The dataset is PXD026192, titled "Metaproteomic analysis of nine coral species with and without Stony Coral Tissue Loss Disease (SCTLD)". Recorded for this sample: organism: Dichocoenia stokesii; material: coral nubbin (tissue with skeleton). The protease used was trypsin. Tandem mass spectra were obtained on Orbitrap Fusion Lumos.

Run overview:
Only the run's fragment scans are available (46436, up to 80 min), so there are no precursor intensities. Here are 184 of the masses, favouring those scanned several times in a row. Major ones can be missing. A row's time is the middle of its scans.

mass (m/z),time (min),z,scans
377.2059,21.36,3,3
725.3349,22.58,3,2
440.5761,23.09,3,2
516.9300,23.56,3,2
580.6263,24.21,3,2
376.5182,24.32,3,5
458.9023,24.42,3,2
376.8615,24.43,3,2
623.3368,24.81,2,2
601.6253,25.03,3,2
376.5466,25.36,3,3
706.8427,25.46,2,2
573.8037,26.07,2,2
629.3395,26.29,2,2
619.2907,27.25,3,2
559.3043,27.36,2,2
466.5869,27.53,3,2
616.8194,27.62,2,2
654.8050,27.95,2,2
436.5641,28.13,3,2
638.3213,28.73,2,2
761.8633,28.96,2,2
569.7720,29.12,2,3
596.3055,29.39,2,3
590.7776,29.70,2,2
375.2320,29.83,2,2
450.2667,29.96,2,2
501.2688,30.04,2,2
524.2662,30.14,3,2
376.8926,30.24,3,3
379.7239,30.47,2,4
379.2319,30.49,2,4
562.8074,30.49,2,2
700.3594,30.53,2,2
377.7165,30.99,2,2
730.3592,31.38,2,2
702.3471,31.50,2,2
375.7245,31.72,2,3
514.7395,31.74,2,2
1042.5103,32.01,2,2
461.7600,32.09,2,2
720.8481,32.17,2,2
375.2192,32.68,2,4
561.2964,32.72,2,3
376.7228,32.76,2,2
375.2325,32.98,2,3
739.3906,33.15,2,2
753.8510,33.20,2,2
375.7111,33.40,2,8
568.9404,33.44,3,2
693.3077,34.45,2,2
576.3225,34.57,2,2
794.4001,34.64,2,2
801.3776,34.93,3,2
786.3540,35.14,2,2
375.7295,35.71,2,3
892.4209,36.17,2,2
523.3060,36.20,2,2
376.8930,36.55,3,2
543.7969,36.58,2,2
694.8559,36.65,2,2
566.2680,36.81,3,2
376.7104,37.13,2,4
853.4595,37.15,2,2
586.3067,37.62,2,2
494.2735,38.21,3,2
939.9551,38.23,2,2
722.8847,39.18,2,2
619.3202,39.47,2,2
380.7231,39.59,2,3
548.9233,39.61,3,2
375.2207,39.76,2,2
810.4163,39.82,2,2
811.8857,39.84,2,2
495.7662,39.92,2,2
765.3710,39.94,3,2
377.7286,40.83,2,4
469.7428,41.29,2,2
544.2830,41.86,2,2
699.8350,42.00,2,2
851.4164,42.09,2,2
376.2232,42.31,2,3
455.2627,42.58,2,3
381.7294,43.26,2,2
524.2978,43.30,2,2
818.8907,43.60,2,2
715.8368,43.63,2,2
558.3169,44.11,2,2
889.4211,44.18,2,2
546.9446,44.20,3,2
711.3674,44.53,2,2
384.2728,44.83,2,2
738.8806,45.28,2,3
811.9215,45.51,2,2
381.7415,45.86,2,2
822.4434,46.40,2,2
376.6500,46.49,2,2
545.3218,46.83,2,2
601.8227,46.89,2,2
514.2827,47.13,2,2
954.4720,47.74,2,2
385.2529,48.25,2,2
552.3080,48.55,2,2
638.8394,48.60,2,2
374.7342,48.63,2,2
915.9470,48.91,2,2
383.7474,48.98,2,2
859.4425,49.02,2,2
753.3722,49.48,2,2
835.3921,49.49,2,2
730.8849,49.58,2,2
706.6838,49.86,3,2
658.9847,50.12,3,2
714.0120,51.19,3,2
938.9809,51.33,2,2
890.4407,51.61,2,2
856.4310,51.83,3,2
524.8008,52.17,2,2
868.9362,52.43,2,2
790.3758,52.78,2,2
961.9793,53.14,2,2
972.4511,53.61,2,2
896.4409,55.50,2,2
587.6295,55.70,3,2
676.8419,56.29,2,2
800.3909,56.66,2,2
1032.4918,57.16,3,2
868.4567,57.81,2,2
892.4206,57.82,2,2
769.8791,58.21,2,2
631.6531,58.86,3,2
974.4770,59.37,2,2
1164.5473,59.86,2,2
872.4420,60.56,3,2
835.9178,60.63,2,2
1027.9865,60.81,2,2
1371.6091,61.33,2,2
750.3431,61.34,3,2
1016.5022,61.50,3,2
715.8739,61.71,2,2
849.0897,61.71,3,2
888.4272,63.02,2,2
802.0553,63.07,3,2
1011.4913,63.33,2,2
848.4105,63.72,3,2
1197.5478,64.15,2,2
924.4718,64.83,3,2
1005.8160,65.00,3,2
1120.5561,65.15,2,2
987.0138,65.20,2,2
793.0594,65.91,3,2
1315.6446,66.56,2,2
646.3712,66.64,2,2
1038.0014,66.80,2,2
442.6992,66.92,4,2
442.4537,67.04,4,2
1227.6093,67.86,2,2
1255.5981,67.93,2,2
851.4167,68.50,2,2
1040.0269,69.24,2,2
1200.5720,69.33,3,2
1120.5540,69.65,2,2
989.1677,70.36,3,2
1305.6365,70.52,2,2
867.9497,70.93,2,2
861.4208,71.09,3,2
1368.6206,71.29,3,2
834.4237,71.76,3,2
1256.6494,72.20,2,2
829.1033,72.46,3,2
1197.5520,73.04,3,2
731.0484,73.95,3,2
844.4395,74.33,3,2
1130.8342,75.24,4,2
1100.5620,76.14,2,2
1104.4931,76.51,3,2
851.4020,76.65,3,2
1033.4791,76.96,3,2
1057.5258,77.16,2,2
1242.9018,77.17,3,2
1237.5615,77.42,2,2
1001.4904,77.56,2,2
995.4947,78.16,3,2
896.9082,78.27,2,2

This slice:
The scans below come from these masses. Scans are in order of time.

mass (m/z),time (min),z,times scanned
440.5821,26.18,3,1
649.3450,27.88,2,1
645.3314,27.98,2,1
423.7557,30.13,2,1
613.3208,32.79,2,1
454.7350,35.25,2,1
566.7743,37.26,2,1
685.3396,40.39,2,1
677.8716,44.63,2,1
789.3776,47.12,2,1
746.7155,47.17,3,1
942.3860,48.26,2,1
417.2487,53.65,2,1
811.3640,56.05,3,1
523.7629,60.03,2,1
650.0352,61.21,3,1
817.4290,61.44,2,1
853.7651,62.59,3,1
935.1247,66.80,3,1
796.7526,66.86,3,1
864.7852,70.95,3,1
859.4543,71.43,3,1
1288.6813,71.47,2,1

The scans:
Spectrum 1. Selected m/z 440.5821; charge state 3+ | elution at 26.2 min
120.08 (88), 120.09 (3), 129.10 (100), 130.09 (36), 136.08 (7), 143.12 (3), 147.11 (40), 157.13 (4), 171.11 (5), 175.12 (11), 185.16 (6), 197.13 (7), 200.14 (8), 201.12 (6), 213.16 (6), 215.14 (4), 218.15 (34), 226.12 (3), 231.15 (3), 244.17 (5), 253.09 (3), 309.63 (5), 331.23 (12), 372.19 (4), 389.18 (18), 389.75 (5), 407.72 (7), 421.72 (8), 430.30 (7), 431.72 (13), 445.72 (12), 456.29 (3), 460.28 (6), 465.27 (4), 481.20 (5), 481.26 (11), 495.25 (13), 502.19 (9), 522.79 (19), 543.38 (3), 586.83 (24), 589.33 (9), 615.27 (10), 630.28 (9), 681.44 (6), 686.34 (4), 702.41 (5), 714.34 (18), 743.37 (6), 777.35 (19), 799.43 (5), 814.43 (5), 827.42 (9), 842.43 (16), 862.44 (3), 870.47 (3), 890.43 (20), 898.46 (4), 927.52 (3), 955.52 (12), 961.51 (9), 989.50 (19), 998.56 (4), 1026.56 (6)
Fragment ions: y1 = 147.11, y2 = 218.15, y3 = 331.23, y4 = 430.30, y5 = 543.38, y8++ = 465.27, y9++ = 522.79, y10++ = 586.83, b6 = 777.35, b6++ = 389.18, b7 = 890.43, b7++ = 445.72, b8 = 989.50, b8++ = 495.25, y1-H2O = 129.10, y1-NH3 = 130.09, y2-H2O = 200.14, y2-NH3 = 201.12, y9-H2O = 1026.56, a7 = 862.44, a8 = 961.51, internal IV-CO = 185.16, internal IV = 213.16, internal DRDD = 502.19, immonium F = 120.08
Candidate: FKDRDDIVIAK (confidence 99%)

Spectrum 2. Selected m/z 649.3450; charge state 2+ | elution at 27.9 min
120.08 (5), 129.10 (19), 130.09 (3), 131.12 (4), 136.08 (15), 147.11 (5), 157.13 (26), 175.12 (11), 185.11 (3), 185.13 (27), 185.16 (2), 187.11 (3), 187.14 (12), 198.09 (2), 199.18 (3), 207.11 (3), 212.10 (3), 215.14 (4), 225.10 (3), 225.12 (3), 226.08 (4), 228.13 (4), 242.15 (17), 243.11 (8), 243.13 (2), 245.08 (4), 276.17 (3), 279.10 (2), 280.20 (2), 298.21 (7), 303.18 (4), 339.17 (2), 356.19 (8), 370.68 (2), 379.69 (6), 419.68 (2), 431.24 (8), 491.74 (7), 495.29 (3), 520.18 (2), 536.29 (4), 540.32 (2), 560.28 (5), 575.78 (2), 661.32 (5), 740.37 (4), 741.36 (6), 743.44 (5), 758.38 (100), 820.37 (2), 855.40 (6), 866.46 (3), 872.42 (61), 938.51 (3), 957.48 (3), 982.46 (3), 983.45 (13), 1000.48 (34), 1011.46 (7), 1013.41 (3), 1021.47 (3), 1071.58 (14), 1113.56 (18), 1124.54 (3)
Fragment ions: y1 = 175.12, y2 = 303.18, y3 = 431.24, y4 = 560.28, y5 = 661.32, y6 = 758.38, y6++ = 379.69, y7 = 872.42, y8 = 1000.48, y9 = 1113.56, b2 = 185.13, b3 = 298.21, b5 = 540.32, y6-H2O = 740.37, y6-NH3 = 741.36, y6-H2O++ = 370.68, y7-NH3 = 855.40, y8-NH3 = 983.45, y8-H2O++ = 491.74, b3-H2O = 280.20, a2 = 157.13, internal NP = 212.10, internal IQ = 242.15, internal QN = 243.11, internal IQN = 356.19
Candidate: AIIQNPTEQQR (confidence 99%)

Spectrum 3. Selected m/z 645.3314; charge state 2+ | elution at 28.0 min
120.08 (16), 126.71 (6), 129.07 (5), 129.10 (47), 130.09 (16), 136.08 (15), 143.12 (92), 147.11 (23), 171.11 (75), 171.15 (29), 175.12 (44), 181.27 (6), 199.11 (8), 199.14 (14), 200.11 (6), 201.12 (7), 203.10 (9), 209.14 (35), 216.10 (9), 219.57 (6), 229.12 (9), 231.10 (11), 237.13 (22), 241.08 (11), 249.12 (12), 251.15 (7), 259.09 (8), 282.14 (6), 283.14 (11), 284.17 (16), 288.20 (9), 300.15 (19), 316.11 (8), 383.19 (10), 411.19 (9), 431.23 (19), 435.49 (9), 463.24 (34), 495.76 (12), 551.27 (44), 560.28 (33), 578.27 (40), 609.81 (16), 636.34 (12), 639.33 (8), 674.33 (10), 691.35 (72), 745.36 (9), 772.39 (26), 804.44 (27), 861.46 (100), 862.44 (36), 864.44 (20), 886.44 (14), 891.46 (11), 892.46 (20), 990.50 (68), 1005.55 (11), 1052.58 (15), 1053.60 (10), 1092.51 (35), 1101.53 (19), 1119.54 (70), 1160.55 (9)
Fragment ions: y1 = 175.12, y3 = 463.24, y4 = 578.27, y5 = 691.35, y6 = 804.44, y7 = 861.46, y7++ = 431.23, y8 = 990.50, y8++ = 495.76, y9 = 1119.54, y9++ = 560.28, y10++ = 609.81, b2 = 171.11, b3 = 300.15, y5-NH3 = 674.33, y9-H2O = 1101.53, y9-H2O++ = 551.27, b3-H2O = 282.14, b4-H2O = 411.19, a2 = 143.12, internal VE-CO = 201.12, internal VE = 229.12, internal EE-CO = 231.10, internal EE-H2O = 241.08, internal EE = 259.09, internal EEG = 316.11
Candidate: AVEEGLLDC[Carbamidomethyl]KR (confidence 99%)

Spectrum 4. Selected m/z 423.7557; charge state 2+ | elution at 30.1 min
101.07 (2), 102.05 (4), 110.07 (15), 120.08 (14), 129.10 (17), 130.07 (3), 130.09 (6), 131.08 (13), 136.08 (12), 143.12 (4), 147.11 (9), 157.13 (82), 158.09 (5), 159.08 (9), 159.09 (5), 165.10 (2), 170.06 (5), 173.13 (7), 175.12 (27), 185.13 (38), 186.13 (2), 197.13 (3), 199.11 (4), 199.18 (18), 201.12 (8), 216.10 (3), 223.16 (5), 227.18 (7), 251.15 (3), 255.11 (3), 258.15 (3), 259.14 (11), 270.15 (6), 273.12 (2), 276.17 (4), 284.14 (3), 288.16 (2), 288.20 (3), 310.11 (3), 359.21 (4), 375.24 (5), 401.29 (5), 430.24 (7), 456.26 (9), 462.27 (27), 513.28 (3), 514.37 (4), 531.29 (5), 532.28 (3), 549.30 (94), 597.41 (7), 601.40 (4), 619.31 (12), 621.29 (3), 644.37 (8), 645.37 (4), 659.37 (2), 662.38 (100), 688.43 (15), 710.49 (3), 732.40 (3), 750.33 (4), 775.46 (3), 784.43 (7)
Fragment ions: y1 = 175.12, y2 = 276.17, y3 = 375.24, y4 = 462.27, y5 = 549.30, y6 = 662.38, y7 = 775.46, b2 = 185.13, y1-NH3 = 158.09, y2-NH3 = 259.14, y5-H2O = 531.29, y5-NH3 = 532.28, y6-H2O = 644.37, a2 = 157.13, internal LS-CO = 173.13, internal LL-CO = 199.18, internal LS = 201.12, internal LL = 227.18, internal LSS-H2O = 270.15, internal LSS = 288.16
Candidate: ALLSSVTR (confidence 99%)

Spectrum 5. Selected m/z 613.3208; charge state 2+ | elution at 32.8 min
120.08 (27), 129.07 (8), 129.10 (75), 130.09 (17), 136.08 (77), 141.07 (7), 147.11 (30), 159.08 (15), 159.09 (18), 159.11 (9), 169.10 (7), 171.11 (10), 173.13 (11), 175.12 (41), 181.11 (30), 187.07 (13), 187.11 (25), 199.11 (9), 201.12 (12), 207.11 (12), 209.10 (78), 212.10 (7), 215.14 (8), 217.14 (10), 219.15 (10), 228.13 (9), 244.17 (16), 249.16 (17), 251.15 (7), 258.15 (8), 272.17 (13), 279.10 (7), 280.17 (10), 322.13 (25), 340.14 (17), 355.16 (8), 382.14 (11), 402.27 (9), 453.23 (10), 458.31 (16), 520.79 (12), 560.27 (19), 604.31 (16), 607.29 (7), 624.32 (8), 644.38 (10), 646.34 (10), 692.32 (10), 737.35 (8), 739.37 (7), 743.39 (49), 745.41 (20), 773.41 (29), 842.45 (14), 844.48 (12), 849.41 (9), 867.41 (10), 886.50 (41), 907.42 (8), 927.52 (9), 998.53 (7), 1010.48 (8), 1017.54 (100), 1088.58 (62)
Fragment ions: no ion series assigned
Candidate: no confident match

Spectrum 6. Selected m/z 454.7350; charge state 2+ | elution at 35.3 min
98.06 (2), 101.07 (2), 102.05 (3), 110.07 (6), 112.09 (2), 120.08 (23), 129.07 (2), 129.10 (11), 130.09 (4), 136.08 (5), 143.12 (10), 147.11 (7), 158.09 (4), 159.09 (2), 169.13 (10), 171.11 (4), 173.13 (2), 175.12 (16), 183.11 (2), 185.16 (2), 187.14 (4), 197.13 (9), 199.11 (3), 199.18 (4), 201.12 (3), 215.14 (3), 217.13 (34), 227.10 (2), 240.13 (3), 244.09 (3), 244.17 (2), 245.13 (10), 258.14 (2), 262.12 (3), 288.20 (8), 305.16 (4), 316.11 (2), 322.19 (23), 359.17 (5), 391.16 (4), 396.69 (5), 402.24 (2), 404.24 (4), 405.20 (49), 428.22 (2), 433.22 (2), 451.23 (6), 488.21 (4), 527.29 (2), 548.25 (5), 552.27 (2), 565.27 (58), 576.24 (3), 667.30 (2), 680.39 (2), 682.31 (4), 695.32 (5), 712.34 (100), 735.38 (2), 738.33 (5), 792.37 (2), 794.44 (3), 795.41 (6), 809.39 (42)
Fragment ions: no ion series assigned
Candidate: none found

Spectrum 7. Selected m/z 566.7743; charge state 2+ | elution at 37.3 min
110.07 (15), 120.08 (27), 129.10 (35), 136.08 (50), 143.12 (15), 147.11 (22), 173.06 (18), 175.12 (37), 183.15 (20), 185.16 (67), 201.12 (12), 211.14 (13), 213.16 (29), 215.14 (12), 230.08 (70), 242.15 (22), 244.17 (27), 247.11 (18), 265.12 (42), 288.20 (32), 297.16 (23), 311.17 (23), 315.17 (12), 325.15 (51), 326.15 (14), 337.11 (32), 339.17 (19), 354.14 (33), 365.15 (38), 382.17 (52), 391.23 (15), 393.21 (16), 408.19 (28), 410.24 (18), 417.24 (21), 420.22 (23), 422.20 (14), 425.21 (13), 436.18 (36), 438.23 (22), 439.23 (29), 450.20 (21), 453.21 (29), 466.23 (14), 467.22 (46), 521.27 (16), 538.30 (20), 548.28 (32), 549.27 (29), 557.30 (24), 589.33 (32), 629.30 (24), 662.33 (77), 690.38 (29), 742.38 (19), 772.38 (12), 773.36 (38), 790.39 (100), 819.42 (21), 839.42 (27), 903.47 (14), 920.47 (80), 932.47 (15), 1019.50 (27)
Fragment ions: y1 = 175.12, y2 = 288.20, y3 = 417.24, y4 = 548.28, y5 = 662.33, y6 = 790.39, y7 = 903.47, b2 = 173.06, b3 = 230.08, y6-H2O = 772.38, y6-NH3 = 773.36, b4-H2O = 325.15, b5-H2O = 453.21
Candidate: DGGLQNMEIR (confidence 99%)

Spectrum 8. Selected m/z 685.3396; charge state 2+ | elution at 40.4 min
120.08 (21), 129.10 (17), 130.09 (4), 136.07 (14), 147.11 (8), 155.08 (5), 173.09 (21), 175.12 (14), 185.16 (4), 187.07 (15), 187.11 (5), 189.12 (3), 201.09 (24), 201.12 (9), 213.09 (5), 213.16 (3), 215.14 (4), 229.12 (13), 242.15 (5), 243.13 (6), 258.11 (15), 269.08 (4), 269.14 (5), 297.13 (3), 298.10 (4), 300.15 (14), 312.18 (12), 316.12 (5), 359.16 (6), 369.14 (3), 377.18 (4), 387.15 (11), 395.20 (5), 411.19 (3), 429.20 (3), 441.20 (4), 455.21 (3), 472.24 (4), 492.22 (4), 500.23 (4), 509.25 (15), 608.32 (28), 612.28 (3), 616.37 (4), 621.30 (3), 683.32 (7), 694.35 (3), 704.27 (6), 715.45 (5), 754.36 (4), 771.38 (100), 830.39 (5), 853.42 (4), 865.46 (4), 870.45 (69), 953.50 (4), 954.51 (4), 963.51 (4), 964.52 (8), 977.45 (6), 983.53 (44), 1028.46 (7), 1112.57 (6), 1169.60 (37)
Fragment ions: y1 = 175.12, y3 = 395.20, y4 = 509.25, y5 = 608.32, y6 = 771.38, y7 = 870.45, y8 = 983.53, y9 = 1112.57, y10 = 1169.60, b2 = 201.09, b3 = 258.11, b4 = 387.15, b5 = 500.23, y4-NH3 = 492.22, y6-NH3 = 754.36, y7-NH3 = 853.42, b4-H2O = 369.14, a2 = 173.09, a4 = 359.16, a5 = 472.24, internal LV-CO = 185.16, internal EG = 187.07, internal LV = 213.16, internal EL-CO = 215.14, internal EL = 243.13, internal EGE-H2O = 298.10, internal GEL = 300.15, internal EGE = 316.12, internal YVN = 377.18, internal EGEL = 429.20, immonium Y = 136.07
Candidate: AEGELVYVNYGR (confidence 99%)

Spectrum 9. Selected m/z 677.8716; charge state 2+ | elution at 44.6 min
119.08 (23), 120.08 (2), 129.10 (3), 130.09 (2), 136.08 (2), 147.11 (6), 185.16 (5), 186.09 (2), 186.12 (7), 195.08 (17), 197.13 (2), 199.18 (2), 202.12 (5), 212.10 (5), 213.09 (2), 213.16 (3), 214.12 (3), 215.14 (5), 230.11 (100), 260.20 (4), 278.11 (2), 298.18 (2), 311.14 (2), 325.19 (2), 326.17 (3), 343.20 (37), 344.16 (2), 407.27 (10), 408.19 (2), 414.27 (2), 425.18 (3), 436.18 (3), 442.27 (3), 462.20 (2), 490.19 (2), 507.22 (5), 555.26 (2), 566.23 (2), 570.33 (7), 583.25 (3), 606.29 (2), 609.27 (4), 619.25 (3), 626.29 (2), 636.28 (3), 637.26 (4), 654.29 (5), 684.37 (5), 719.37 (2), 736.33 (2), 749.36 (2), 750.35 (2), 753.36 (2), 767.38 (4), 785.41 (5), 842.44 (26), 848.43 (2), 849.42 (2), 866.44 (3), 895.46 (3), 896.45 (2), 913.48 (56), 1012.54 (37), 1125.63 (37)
Fragment ions: y1 = 147.11, y2 = 260.20, y3 = 407.27, y7 = 913.48, b4 = 442.27, b5 = 570.33, b6 = 684.37, b7 = 785.41, y1-H2O = 129.10, y1-NH3 = 130.09, y7-H2O = 895.46, y7-NH3 = 896.45, a4 = 414.27, internal QNT = 344.16, internal QNTY = 507.22, immonium F = 120.08, immonium Y = 136.08
Candidate: QLSLQNTYFLK (confidence 99%)

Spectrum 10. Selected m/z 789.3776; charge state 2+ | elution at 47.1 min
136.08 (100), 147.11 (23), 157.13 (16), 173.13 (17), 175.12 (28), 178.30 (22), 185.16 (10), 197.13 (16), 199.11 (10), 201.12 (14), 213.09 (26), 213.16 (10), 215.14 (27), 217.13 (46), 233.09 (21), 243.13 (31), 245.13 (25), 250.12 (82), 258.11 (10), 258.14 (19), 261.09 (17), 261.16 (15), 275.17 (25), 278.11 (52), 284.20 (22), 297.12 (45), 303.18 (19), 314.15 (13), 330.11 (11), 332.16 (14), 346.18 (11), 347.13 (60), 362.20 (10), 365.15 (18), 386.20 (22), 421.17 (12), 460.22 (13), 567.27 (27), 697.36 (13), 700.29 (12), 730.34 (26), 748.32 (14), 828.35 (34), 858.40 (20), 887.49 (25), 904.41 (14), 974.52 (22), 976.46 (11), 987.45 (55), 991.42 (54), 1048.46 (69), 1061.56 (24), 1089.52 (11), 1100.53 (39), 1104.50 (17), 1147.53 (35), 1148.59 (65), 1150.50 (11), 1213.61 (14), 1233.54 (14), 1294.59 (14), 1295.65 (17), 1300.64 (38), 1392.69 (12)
Fragment ions: y1 = 147.11, y2 = 275.17, y4 = 567.27, y5 = 730.34, y6 = 858.40, y7 = 987.45, y8 = 1100.53, y9 = 1213.61, y10 = 1300.64, b2 = 278.11, b3 = 365.15, y2-NH3 = 258.14, y3-H2O = 386.20, b2-NH3 = 261.09, b3-H2O = 347.13, b4-H2O = 460.22, a2 = 250.12, internal EQY = 421.17, immonium Y = 136.08
Candidate: NYSLLEQYYEQK (confidence 99%)

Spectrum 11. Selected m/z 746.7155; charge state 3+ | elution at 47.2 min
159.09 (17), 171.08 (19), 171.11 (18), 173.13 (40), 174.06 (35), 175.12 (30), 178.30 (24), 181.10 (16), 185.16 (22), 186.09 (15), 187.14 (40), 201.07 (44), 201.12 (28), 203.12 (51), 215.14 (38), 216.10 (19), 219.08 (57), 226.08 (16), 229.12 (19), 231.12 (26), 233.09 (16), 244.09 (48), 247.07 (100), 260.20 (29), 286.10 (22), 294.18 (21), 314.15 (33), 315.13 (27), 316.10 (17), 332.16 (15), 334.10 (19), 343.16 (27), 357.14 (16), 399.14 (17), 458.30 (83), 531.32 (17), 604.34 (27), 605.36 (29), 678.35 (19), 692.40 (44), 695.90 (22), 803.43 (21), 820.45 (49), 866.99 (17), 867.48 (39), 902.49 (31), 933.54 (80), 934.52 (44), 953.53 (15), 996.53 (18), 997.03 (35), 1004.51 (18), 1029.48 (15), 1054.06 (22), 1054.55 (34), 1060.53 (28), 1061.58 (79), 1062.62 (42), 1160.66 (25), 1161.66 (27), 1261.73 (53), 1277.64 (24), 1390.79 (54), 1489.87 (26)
Fragment ions: y2 = 260.20, y4 = 458.30, y5 = 605.36, y6 = 692.40, y7 = 820.45, y8 = 933.54, y9++ = 531.32, y12 = 1390.79, y12++ = 695.90, y13 = 1489.87, y16++ = 902.49, y18++ = 996.53, y19++ = 1054.06, b2 = 247.07, b3 = 334.10, y5-H2O++ = 294.18, y7-NH3 = 803.43, b3-H2O = 316.10, a2 = 219.08, internal ANE = 315.13, internal NEV = 343.16, y18++ M+1 = 997.03
Candidate: MDSTANEVE[Methyl]SVKIQSFPTLK (confidence 80%); or MDSTANEVESVK[Methyl]IQSFPTLK (confidence 10%)
The peaks do not settle the modification site.

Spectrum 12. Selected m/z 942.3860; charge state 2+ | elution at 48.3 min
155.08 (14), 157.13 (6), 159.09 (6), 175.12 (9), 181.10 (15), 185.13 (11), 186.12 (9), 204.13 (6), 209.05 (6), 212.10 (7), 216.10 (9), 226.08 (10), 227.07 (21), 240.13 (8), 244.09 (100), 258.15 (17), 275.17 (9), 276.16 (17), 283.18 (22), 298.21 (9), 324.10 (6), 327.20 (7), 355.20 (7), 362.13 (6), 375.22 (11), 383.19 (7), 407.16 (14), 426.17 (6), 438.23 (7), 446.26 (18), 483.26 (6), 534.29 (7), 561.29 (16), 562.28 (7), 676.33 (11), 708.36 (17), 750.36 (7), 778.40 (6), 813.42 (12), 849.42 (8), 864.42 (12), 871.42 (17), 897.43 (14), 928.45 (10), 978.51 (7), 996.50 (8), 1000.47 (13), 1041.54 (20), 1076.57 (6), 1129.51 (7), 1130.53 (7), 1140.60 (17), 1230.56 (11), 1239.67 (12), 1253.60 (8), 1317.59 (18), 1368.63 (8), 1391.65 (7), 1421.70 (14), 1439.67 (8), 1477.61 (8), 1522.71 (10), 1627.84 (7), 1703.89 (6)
Fragment ions: y2 = 276.16, y3 = 375.22, y4 = 446.26, y5 = 561.29, y6 = 708.36, y7 = 871.42, y8 = 1000.47, y9 = 1129.51, y10 = 1230.56, y11 = 1317.59, y12 = 1477.61, b2 = 244.09, b3 = 407.16, y2-H2O = 258.15, b2-H2O = 226.08, b2-NH3 = 227.07, a2 = 216.10, internal YC[Carbamidomethyl] = 324.10, internal YFD = 426.17
Candidate: DQYC[Carbamidomethyl]STEEYFDAVEK (confidence 99%)

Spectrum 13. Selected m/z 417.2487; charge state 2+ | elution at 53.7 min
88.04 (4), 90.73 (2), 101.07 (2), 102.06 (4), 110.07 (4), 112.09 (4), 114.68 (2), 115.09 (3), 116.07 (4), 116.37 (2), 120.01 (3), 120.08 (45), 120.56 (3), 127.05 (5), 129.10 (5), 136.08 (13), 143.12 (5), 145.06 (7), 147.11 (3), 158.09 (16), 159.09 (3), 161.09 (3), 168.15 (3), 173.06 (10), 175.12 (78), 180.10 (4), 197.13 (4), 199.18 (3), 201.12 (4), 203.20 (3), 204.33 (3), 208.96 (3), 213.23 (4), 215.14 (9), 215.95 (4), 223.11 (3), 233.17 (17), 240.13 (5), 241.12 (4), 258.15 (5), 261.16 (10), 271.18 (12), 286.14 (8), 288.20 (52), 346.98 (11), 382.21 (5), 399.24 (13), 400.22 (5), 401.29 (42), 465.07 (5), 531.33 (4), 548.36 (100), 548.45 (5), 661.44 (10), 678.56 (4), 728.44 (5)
Fragment ions: y1 = 175.12, y2 = 288.20, y3 = 401.29, y4 = 548.36, y5 = 661.44, b2 = 173.06, b3 = 286.14, y1-NH3 = 158.09, y2-NH3 = 271.18, y4-NH3 = 531.33, a1 = 88.04, a2 = 145.06, a3 = 258.15, internal LF-CO = 233.17, internal LF = 261.16, immonium R-NH3 = 112.09, immonium F = 120.08
Candidate: DGLFLLR (confidence 25%); or DGIFLIR (confidence 25%); or DGLFLIR (confidence 25%); or another sequence or form (confidence 25%)
Mass alone cannot separate the I and L versions.

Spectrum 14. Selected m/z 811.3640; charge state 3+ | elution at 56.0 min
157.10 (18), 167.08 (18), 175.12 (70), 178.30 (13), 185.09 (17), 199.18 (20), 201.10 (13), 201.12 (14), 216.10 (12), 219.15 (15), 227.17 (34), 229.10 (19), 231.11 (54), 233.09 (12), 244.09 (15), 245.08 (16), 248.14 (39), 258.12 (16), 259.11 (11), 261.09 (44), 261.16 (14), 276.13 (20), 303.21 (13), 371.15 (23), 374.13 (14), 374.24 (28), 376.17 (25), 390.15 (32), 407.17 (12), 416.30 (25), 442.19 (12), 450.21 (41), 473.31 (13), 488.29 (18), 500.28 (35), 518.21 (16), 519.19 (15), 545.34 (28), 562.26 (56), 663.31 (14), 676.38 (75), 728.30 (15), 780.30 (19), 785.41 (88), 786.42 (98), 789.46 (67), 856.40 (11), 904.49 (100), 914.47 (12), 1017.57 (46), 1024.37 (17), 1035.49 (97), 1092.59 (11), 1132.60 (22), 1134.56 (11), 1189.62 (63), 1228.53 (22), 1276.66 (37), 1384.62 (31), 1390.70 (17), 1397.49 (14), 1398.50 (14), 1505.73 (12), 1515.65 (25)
Fragment ions: y1 = 175.12, y2 = 303.21, y3 = 416.30, y4 = 545.34, y5 = 676.38, y6 = 789.46, y7 = 904.49, y8 = 1017.57, y9 = 1132.60, y10 = 1189.62, y11 = 1276.66, y12 = 1390.70, y13 = 1505.73, b2 = 276.13, b3 = 407.17, y8-H2O++ = 500.28, b2-H2O = 258.12, b2-NH3 = 259.11, b3-NH3 = 390.15, b4-H2O = 518.21, b4-NH3 = 519.19, b6-H2O = 780.30, b8-H2O = 1024.37, b12-H2O = 1397.49, a2 = 248.14, internal ME-CO = 233.09, internal DE = 245.08, internal ME = 261.09, internal DNSG = 374.13, b12-H2O M+1 = 1398.50
Candidate: QFMEFDEDNSGDIDIMELKR (confidence 99%)

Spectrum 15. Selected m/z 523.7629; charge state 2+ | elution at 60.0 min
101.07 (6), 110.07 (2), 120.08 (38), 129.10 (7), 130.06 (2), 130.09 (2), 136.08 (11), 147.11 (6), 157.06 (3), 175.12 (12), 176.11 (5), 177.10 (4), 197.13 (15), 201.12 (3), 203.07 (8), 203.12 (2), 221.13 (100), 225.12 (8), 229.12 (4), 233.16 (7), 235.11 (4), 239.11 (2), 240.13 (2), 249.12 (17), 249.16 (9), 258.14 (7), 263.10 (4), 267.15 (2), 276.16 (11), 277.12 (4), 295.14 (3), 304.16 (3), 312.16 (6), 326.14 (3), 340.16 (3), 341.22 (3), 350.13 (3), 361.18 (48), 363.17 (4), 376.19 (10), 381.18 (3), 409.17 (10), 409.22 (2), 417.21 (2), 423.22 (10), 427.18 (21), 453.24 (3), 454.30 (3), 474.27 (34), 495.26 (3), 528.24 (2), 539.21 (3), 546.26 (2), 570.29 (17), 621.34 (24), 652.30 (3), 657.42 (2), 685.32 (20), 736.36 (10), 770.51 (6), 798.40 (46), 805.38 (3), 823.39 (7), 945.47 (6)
Fragment ions: y1 = 147.11, y2 = 276.16, y3 = 423.22, y4 = 570.29, y5 = 685.32, y6 = 798.40, y7 = 945.47, b2 = 249.12, y1-H2O = 129.10, y1-NH3 = 130.09, y2-H2O = 258.14, a2 = 221.13, internal LD-CO = 201.12, internal LD = 229.12, internal DF-CO = 235.11, internal DF = 263.10, internal FF-CO = 267.15, internal FE = 277.12, internal FF = 295.14, internal FLD = 376.19, internal DFFE = 539.21, immonium F = 120.08
Candidate: TFLDFFEK (confidence 99%)

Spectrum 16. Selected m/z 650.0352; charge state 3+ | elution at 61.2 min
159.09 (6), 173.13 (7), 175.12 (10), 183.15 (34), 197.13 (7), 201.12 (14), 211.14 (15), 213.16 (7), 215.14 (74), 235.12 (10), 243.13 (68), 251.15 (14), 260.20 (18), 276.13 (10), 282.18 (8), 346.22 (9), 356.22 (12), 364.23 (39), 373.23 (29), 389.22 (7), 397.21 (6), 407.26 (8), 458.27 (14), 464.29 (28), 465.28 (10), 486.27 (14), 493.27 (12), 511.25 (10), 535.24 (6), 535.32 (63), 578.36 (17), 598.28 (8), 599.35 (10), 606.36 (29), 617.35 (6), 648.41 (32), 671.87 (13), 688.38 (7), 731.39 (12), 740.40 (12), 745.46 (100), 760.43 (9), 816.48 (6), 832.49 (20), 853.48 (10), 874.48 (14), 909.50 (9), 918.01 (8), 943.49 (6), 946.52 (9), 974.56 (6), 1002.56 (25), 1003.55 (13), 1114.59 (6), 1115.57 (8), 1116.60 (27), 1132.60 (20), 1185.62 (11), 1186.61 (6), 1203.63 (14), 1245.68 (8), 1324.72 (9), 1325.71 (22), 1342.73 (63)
Fragment ions: y2 = 260.20, y3 = 407.26, y4 = 464.29, y5 = 535.32, y6 = 648.41, y7 = 745.46, y7++ = 373.23, y8 = 832.49, y11 = 1132.60, y12 = 1245.68, y13 = 1342.73, y13++ = 671.87, y14++ = 740.40, y16++ = 853.48, y17++ = 918.01, b2 = 243.13, b3 = 356.22, b5 = 606.36, b9 = 1002.56, b10 = 1116.60, b11 = 1203.63, y11-H2O = 1114.59, y11-NH3 = 1115.57, y13-H2O = 1324.72, y13-NH3 = 1325.71, y14-H2O++ = 731.39, y17-NH3++ = 909.50, b11-H2O = 1185.62, b11-NH3 = 1186.61, a2 = 215.14, a5 = 578.36, a9 = 974.56, internal PL-CO = 183.15, internal PL = 211.14, internal HP = 235.12, internal LH = 251.15, internal AGF = 276.13, internal PIA = 282.18, internal LLH = 364.23, internal IAGF = 389.22, internal PLGE = 397.21, internal PIAGF = 486.27, internal ELLH = 493.27, internal PLGEN = 511.25, internal PLGENS = 598.28
Candidate: LELLHPLGENSPIAGFLK (confidence 99%)

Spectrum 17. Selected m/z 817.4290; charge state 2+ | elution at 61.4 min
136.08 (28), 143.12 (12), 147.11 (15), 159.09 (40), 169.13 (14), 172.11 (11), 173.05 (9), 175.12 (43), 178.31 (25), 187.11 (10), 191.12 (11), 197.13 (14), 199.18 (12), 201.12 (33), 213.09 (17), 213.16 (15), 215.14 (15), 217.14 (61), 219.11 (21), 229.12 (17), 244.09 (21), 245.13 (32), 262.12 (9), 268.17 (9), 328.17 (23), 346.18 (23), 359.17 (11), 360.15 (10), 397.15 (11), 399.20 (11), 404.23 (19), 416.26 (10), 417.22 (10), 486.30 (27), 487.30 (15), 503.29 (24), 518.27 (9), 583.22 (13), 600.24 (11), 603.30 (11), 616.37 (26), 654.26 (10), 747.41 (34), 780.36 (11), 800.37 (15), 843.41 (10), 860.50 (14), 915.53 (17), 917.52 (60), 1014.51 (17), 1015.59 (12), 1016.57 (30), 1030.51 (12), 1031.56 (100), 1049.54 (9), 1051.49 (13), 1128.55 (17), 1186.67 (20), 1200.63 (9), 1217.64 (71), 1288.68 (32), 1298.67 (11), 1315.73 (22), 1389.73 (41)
Fragment ions: y1 = 175.12, y4 = 416.26, y5 = 503.29, y6 = 616.37, y7 = 747.41, y8 = 860.50, y9 = 917.52, y10 = 1031.56, y11 = 1217.64, y12 = 1288.68, y13 = 1389.73, b2 = 245.13, b3 = 346.18, b4 = 417.22, b5 = 603.30, y11-NH3 = 1200.63, b3-H2O = 328.17, b4-H2O = 399.20, a2 = 217.14, internal IT-H2O = 197.13, internal IS = 201.12, internal IT = 215.14, internal TAW = 359.17, immonium W = 159.09
Candidate: MITAWNGLMISGLAR (confidence 99%)

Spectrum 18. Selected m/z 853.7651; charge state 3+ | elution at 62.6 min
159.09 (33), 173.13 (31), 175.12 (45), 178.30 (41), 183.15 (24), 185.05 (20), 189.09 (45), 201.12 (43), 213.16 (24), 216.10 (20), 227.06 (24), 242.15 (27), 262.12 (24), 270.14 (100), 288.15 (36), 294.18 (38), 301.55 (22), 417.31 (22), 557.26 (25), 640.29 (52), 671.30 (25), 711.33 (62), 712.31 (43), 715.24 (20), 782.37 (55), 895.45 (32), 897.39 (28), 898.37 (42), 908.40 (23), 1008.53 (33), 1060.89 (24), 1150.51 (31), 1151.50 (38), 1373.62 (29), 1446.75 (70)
Fragment ions: y2 = 294.18, y6 = 640.29, y7 = 711.33, y8 = 782.37, y9 = 895.45, y10 = 1008.53, y14 = 1446.75, b2 = 189.09, b3 = 288.15, b3-H2O = 270.14, internal TV-CO = 173.13, internal TV = 201.12, internal VL = 213.16, internal AGS = 216.10, immonium W = 159.09
Candidate: STVLC[Carbamidomethyl]LDWHPNNLLLAAGSSDFK with an M+1 precursor (confidence 90%)

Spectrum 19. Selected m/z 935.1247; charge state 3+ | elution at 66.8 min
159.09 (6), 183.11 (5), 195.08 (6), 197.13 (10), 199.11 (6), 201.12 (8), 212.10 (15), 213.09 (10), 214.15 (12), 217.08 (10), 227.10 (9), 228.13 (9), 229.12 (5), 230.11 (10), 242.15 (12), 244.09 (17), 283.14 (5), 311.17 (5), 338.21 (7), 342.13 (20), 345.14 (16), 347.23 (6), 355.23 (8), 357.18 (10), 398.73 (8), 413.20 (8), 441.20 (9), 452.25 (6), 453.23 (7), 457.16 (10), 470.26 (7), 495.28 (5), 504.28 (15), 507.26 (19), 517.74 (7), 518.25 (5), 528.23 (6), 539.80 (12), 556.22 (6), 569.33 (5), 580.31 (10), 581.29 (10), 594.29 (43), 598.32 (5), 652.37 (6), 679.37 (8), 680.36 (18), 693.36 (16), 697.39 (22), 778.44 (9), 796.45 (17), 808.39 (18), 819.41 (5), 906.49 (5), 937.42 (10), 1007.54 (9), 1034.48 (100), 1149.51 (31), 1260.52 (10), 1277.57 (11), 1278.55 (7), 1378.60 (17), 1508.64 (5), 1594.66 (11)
Fragment ions: y3 = 347.23, y4 = 507.26, y5 = 594.29, y6 = 693.36, y7 = 808.39, y8 = 937.42, y9 = 1034.48, y9++ = 517.74, y10 = 1149.51, y11 = 1277.57, y12 = 1378.60, b2 = 242.15, b3 = 355.23, b4 = 470.26, b5 = 598.32, b6 = 697.39, b7 = 796.45, y11-NH3 = 1260.52, b3-NH3 = 338.21, b4-H2O = 452.25, b4-NH3 = 453.23, b5-H2O = 580.31, b5-NH3 = 581.29, b6-H2O = 679.37, b6-NH3 = 680.36, b7-H2O = 778.44, b9-H2O = 1007.54, a2 = 214.15, internal LS-H2O = 183.11, internal PE-CO = 199.11, internal LS = 201.12, internal QT-H2O = 212.10, internal DP = 213.09, internal SE = 217.08, internal PE = 227.10, internal QV = 228.13, internal ID = 229.12, internal QT = 230.11, internal DQ = 244.09, internal DPE = 342.13, internal TQD = 345.14, internal IDQ = 357.18, internal PEDV = 441.20, internal DPED = 457.16, internal PEDVS = 528.23
Candidate: QLIDQVVQTALSETQDPEDVSC[Carbamidomethyl]TVK (confidence 99%)

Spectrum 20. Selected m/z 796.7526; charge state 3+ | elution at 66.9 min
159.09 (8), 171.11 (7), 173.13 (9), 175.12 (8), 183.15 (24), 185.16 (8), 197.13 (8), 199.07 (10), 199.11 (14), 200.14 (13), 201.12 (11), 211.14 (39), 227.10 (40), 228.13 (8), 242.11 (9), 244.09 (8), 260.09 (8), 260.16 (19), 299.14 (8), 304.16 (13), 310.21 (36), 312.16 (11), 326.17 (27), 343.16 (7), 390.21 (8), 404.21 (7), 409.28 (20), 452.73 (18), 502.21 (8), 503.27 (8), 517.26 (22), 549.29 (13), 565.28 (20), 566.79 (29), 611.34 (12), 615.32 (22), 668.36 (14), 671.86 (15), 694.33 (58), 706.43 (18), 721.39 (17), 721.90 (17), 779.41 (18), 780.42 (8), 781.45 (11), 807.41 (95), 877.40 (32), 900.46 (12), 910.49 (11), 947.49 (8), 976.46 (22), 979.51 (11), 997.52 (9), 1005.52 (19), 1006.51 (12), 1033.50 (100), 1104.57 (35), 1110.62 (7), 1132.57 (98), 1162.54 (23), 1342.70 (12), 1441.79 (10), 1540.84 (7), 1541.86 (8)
Fragment ions: y2 = 260.16, b5 = 565.28, b6 = 694.33, b7 = 807.41, b7++ = 404.21, b8++ = 452.73, b9 = 1033.50, b9++ = 517.26, b10 = 1132.57, b10++ = 566.79, b11++ = 615.32, b12 = 1342.70, b12++ = 671.86, b13++ = 721.39, b14 = 1540.84, b17++ = 900.46, a10 = 1104.57, internal GI = 171.11, internal SL-CO = 173.13, internal IP-CO = 183.15, internal VP = 197.13, internal PE-CO = 199.11, internal SL = 201.12, internal IP = 211.14, internal PE = 227.10, internal SDG = 260.09, internal VPL = 310.21, internal PEV = 326.17, internal VPLV = 409.28, internal PLVVSD = 611.34, b13++ M+1 = 721.90
Candidate: GHRVDEIPEVPLVVSDGIESLQ (confidence 99%)

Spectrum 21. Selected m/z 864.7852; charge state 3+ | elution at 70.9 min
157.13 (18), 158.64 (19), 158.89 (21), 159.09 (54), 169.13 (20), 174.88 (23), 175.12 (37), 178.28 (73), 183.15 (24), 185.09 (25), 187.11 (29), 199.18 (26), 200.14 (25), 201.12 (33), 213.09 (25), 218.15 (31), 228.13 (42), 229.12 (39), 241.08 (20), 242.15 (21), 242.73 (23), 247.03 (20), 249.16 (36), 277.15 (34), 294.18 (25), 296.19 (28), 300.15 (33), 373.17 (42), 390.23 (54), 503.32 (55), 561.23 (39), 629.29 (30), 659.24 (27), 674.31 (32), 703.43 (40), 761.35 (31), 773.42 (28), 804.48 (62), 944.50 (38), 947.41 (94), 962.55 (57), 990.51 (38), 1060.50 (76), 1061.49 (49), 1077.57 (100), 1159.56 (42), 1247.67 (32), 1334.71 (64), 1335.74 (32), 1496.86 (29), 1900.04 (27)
Fragment ions: y2 = 218.15, y4 = 390.23, y5 = 503.32, y7 = 703.43, y8 = 804.48, y10 = 962.55, y11 = 1077.57, y13 = 1247.67, y14 = 1334.71, b5 = 561.23, b6 = 674.31, b7 = 761.35, b9 = 947.41, b10 = 1060.50, b11 = 1159.56, y2-H2O = 200.14, y2-NH3 = 201.12, y4-NH3++ = 187.11, internal VQ = 228.13, internal LD = 229.12, internal GEL = 300.15, internal SGLD = 373.17
Candidate: ADVQM[Oxidation]ISGELVVSGLDSATSLITAAK (confidence 99%)

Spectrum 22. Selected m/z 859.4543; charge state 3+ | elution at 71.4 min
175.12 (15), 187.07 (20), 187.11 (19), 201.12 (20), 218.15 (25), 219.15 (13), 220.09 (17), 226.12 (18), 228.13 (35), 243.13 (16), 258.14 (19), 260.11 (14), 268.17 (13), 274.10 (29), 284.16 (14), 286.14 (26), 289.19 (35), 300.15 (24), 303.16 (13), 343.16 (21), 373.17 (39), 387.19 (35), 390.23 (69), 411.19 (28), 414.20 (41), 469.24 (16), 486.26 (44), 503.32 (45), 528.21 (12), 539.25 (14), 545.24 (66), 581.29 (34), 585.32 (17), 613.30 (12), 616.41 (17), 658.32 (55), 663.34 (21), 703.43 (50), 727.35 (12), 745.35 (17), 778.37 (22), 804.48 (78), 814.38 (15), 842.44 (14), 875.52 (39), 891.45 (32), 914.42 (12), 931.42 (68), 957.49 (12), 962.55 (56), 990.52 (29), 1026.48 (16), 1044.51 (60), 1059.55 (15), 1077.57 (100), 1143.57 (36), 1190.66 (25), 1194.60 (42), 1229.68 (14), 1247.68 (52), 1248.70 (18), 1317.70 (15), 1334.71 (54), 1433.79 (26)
Relative to scan 21, the neutral mass is about 15.99 Da lighter. The peaks in common include that scan's y4, y5, y7, y8, y10, y11, y13 and y14. Moved by the same mass: scan 21's b5 to 545.24, b6 to 658.32, b7 to 745.35, b9 to 931.42, b10 to 1044.51.
Fragment ions: y2 = 218.15, y3 = 289.19, y4 = 390.23, y5 = 503.32, y6 = 616.41, y7 = 703.43, y8 = 804.48, y9 = 875.52, y10 = 962.55, y11 = 1077.57, y12 = 1190.66, y13 = 1247.68, y14 = 1334.71, y15 = 1433.79, b2 = 187.07, b3 = 286.14, b4 = 414.20, b5 = 545.24, b6 = 658.32, b7 = 745.35, b9 = 931.42, b10 = 1044.51, b11 = 1143.57, y2-NH3 = 201.12, y4-NH3++ = 187.11, y11-H2O = 1059.55, y13-H2O = 1229.68, y14-NH3 = 1317.70, b5-NH3 = 528.21, b7-H2O = 727.35, b10-H2O = 1026.48, a3 = 258.14, internal VQ = 228.13, internal EL = 243.13, internal QM = 260.11, internal SGE = 274.10, internal GEL = 300.15, internal DVQ = 343.16, internal SGLD = 373.17, internal ISGE = 387.19
Candidate: ADVQMISGELVVSGLDSATSLITAAK (confidence 99%)

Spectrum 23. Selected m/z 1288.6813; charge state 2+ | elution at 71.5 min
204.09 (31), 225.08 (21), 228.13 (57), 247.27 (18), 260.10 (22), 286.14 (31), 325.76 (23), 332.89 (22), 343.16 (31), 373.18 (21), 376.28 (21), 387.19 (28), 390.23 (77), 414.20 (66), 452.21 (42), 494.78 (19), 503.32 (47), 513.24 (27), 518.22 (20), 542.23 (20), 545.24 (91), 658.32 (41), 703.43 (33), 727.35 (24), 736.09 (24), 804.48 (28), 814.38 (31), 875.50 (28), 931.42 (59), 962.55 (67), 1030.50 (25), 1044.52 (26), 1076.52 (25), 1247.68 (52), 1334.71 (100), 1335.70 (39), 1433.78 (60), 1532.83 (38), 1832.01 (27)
The same neutral mass as scan 22, at another charge and at about the same time. Shared peaks include that scan's y4, y5, y7, y8, y10, y13, y14 and y15.
Fragment ions: y4 = 390.23, y5 = 503.32, y7 = 703.43, y8 = 804.48, y10 = 962.55, y13 = 1247.68, y14 = 1334.71, y15 = 1433.78, y19 = 1832.01, b3 = 286.14, b4 = 414.20, b5 = 545.24, b6 = 658.32, b9 = 931.42, internal VQ = 228.13, internal DVQ = 343.16, internal ISGE = 387.19
Candidate: ADVQMISGELVVSGLDSATSLITAAK (confidence 99%)

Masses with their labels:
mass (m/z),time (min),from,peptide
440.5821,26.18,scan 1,FKDRDDIVIAK
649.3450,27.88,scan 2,AIIQNPTEQQR
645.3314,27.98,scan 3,AVEEGLLDC[Carbamidomethyl]KR
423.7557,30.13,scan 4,ALLSSVTR
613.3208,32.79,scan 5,unassigned
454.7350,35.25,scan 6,unassigned
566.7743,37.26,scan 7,DGGLQNMEIR
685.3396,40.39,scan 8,AEGELVYVNYGR
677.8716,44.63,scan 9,QLSLQNTYFLK
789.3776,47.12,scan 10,NYSLLEQYYEQK
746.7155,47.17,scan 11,MDSTANEVE[Methyl]SVKIQSFPTLK (site uncertain)
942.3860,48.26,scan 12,DQYC[Carbamidomethyl]STEEYFDAVEK
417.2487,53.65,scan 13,DGLFLLR (only a guess)
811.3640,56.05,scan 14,QFMEFDEDNSGDIDIMELKR
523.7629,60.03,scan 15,TFLDFFEK
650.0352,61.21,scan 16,LELLHPLGENSPIAGFLK
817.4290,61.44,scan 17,MITAWNGLMISGLAR
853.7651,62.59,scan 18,STVLC[Carbamidomethyl]LDWHPNNLLLAAGSSDFK with an M+1 precursor
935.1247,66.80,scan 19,QLIDQVVQTALSETQDPEDVSC[Carbamidomethyl]TVK
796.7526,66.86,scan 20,GHRVDEIPEVPLVVSDGIESLQ
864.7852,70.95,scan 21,ADVQM[Oxidation]ISGELVVSGLDSATSLITAAK
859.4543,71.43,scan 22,ADVQMISGELVVSGLDSATSLITAAK
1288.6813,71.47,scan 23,ADVQMISGELVVSGLDSATSLITAAK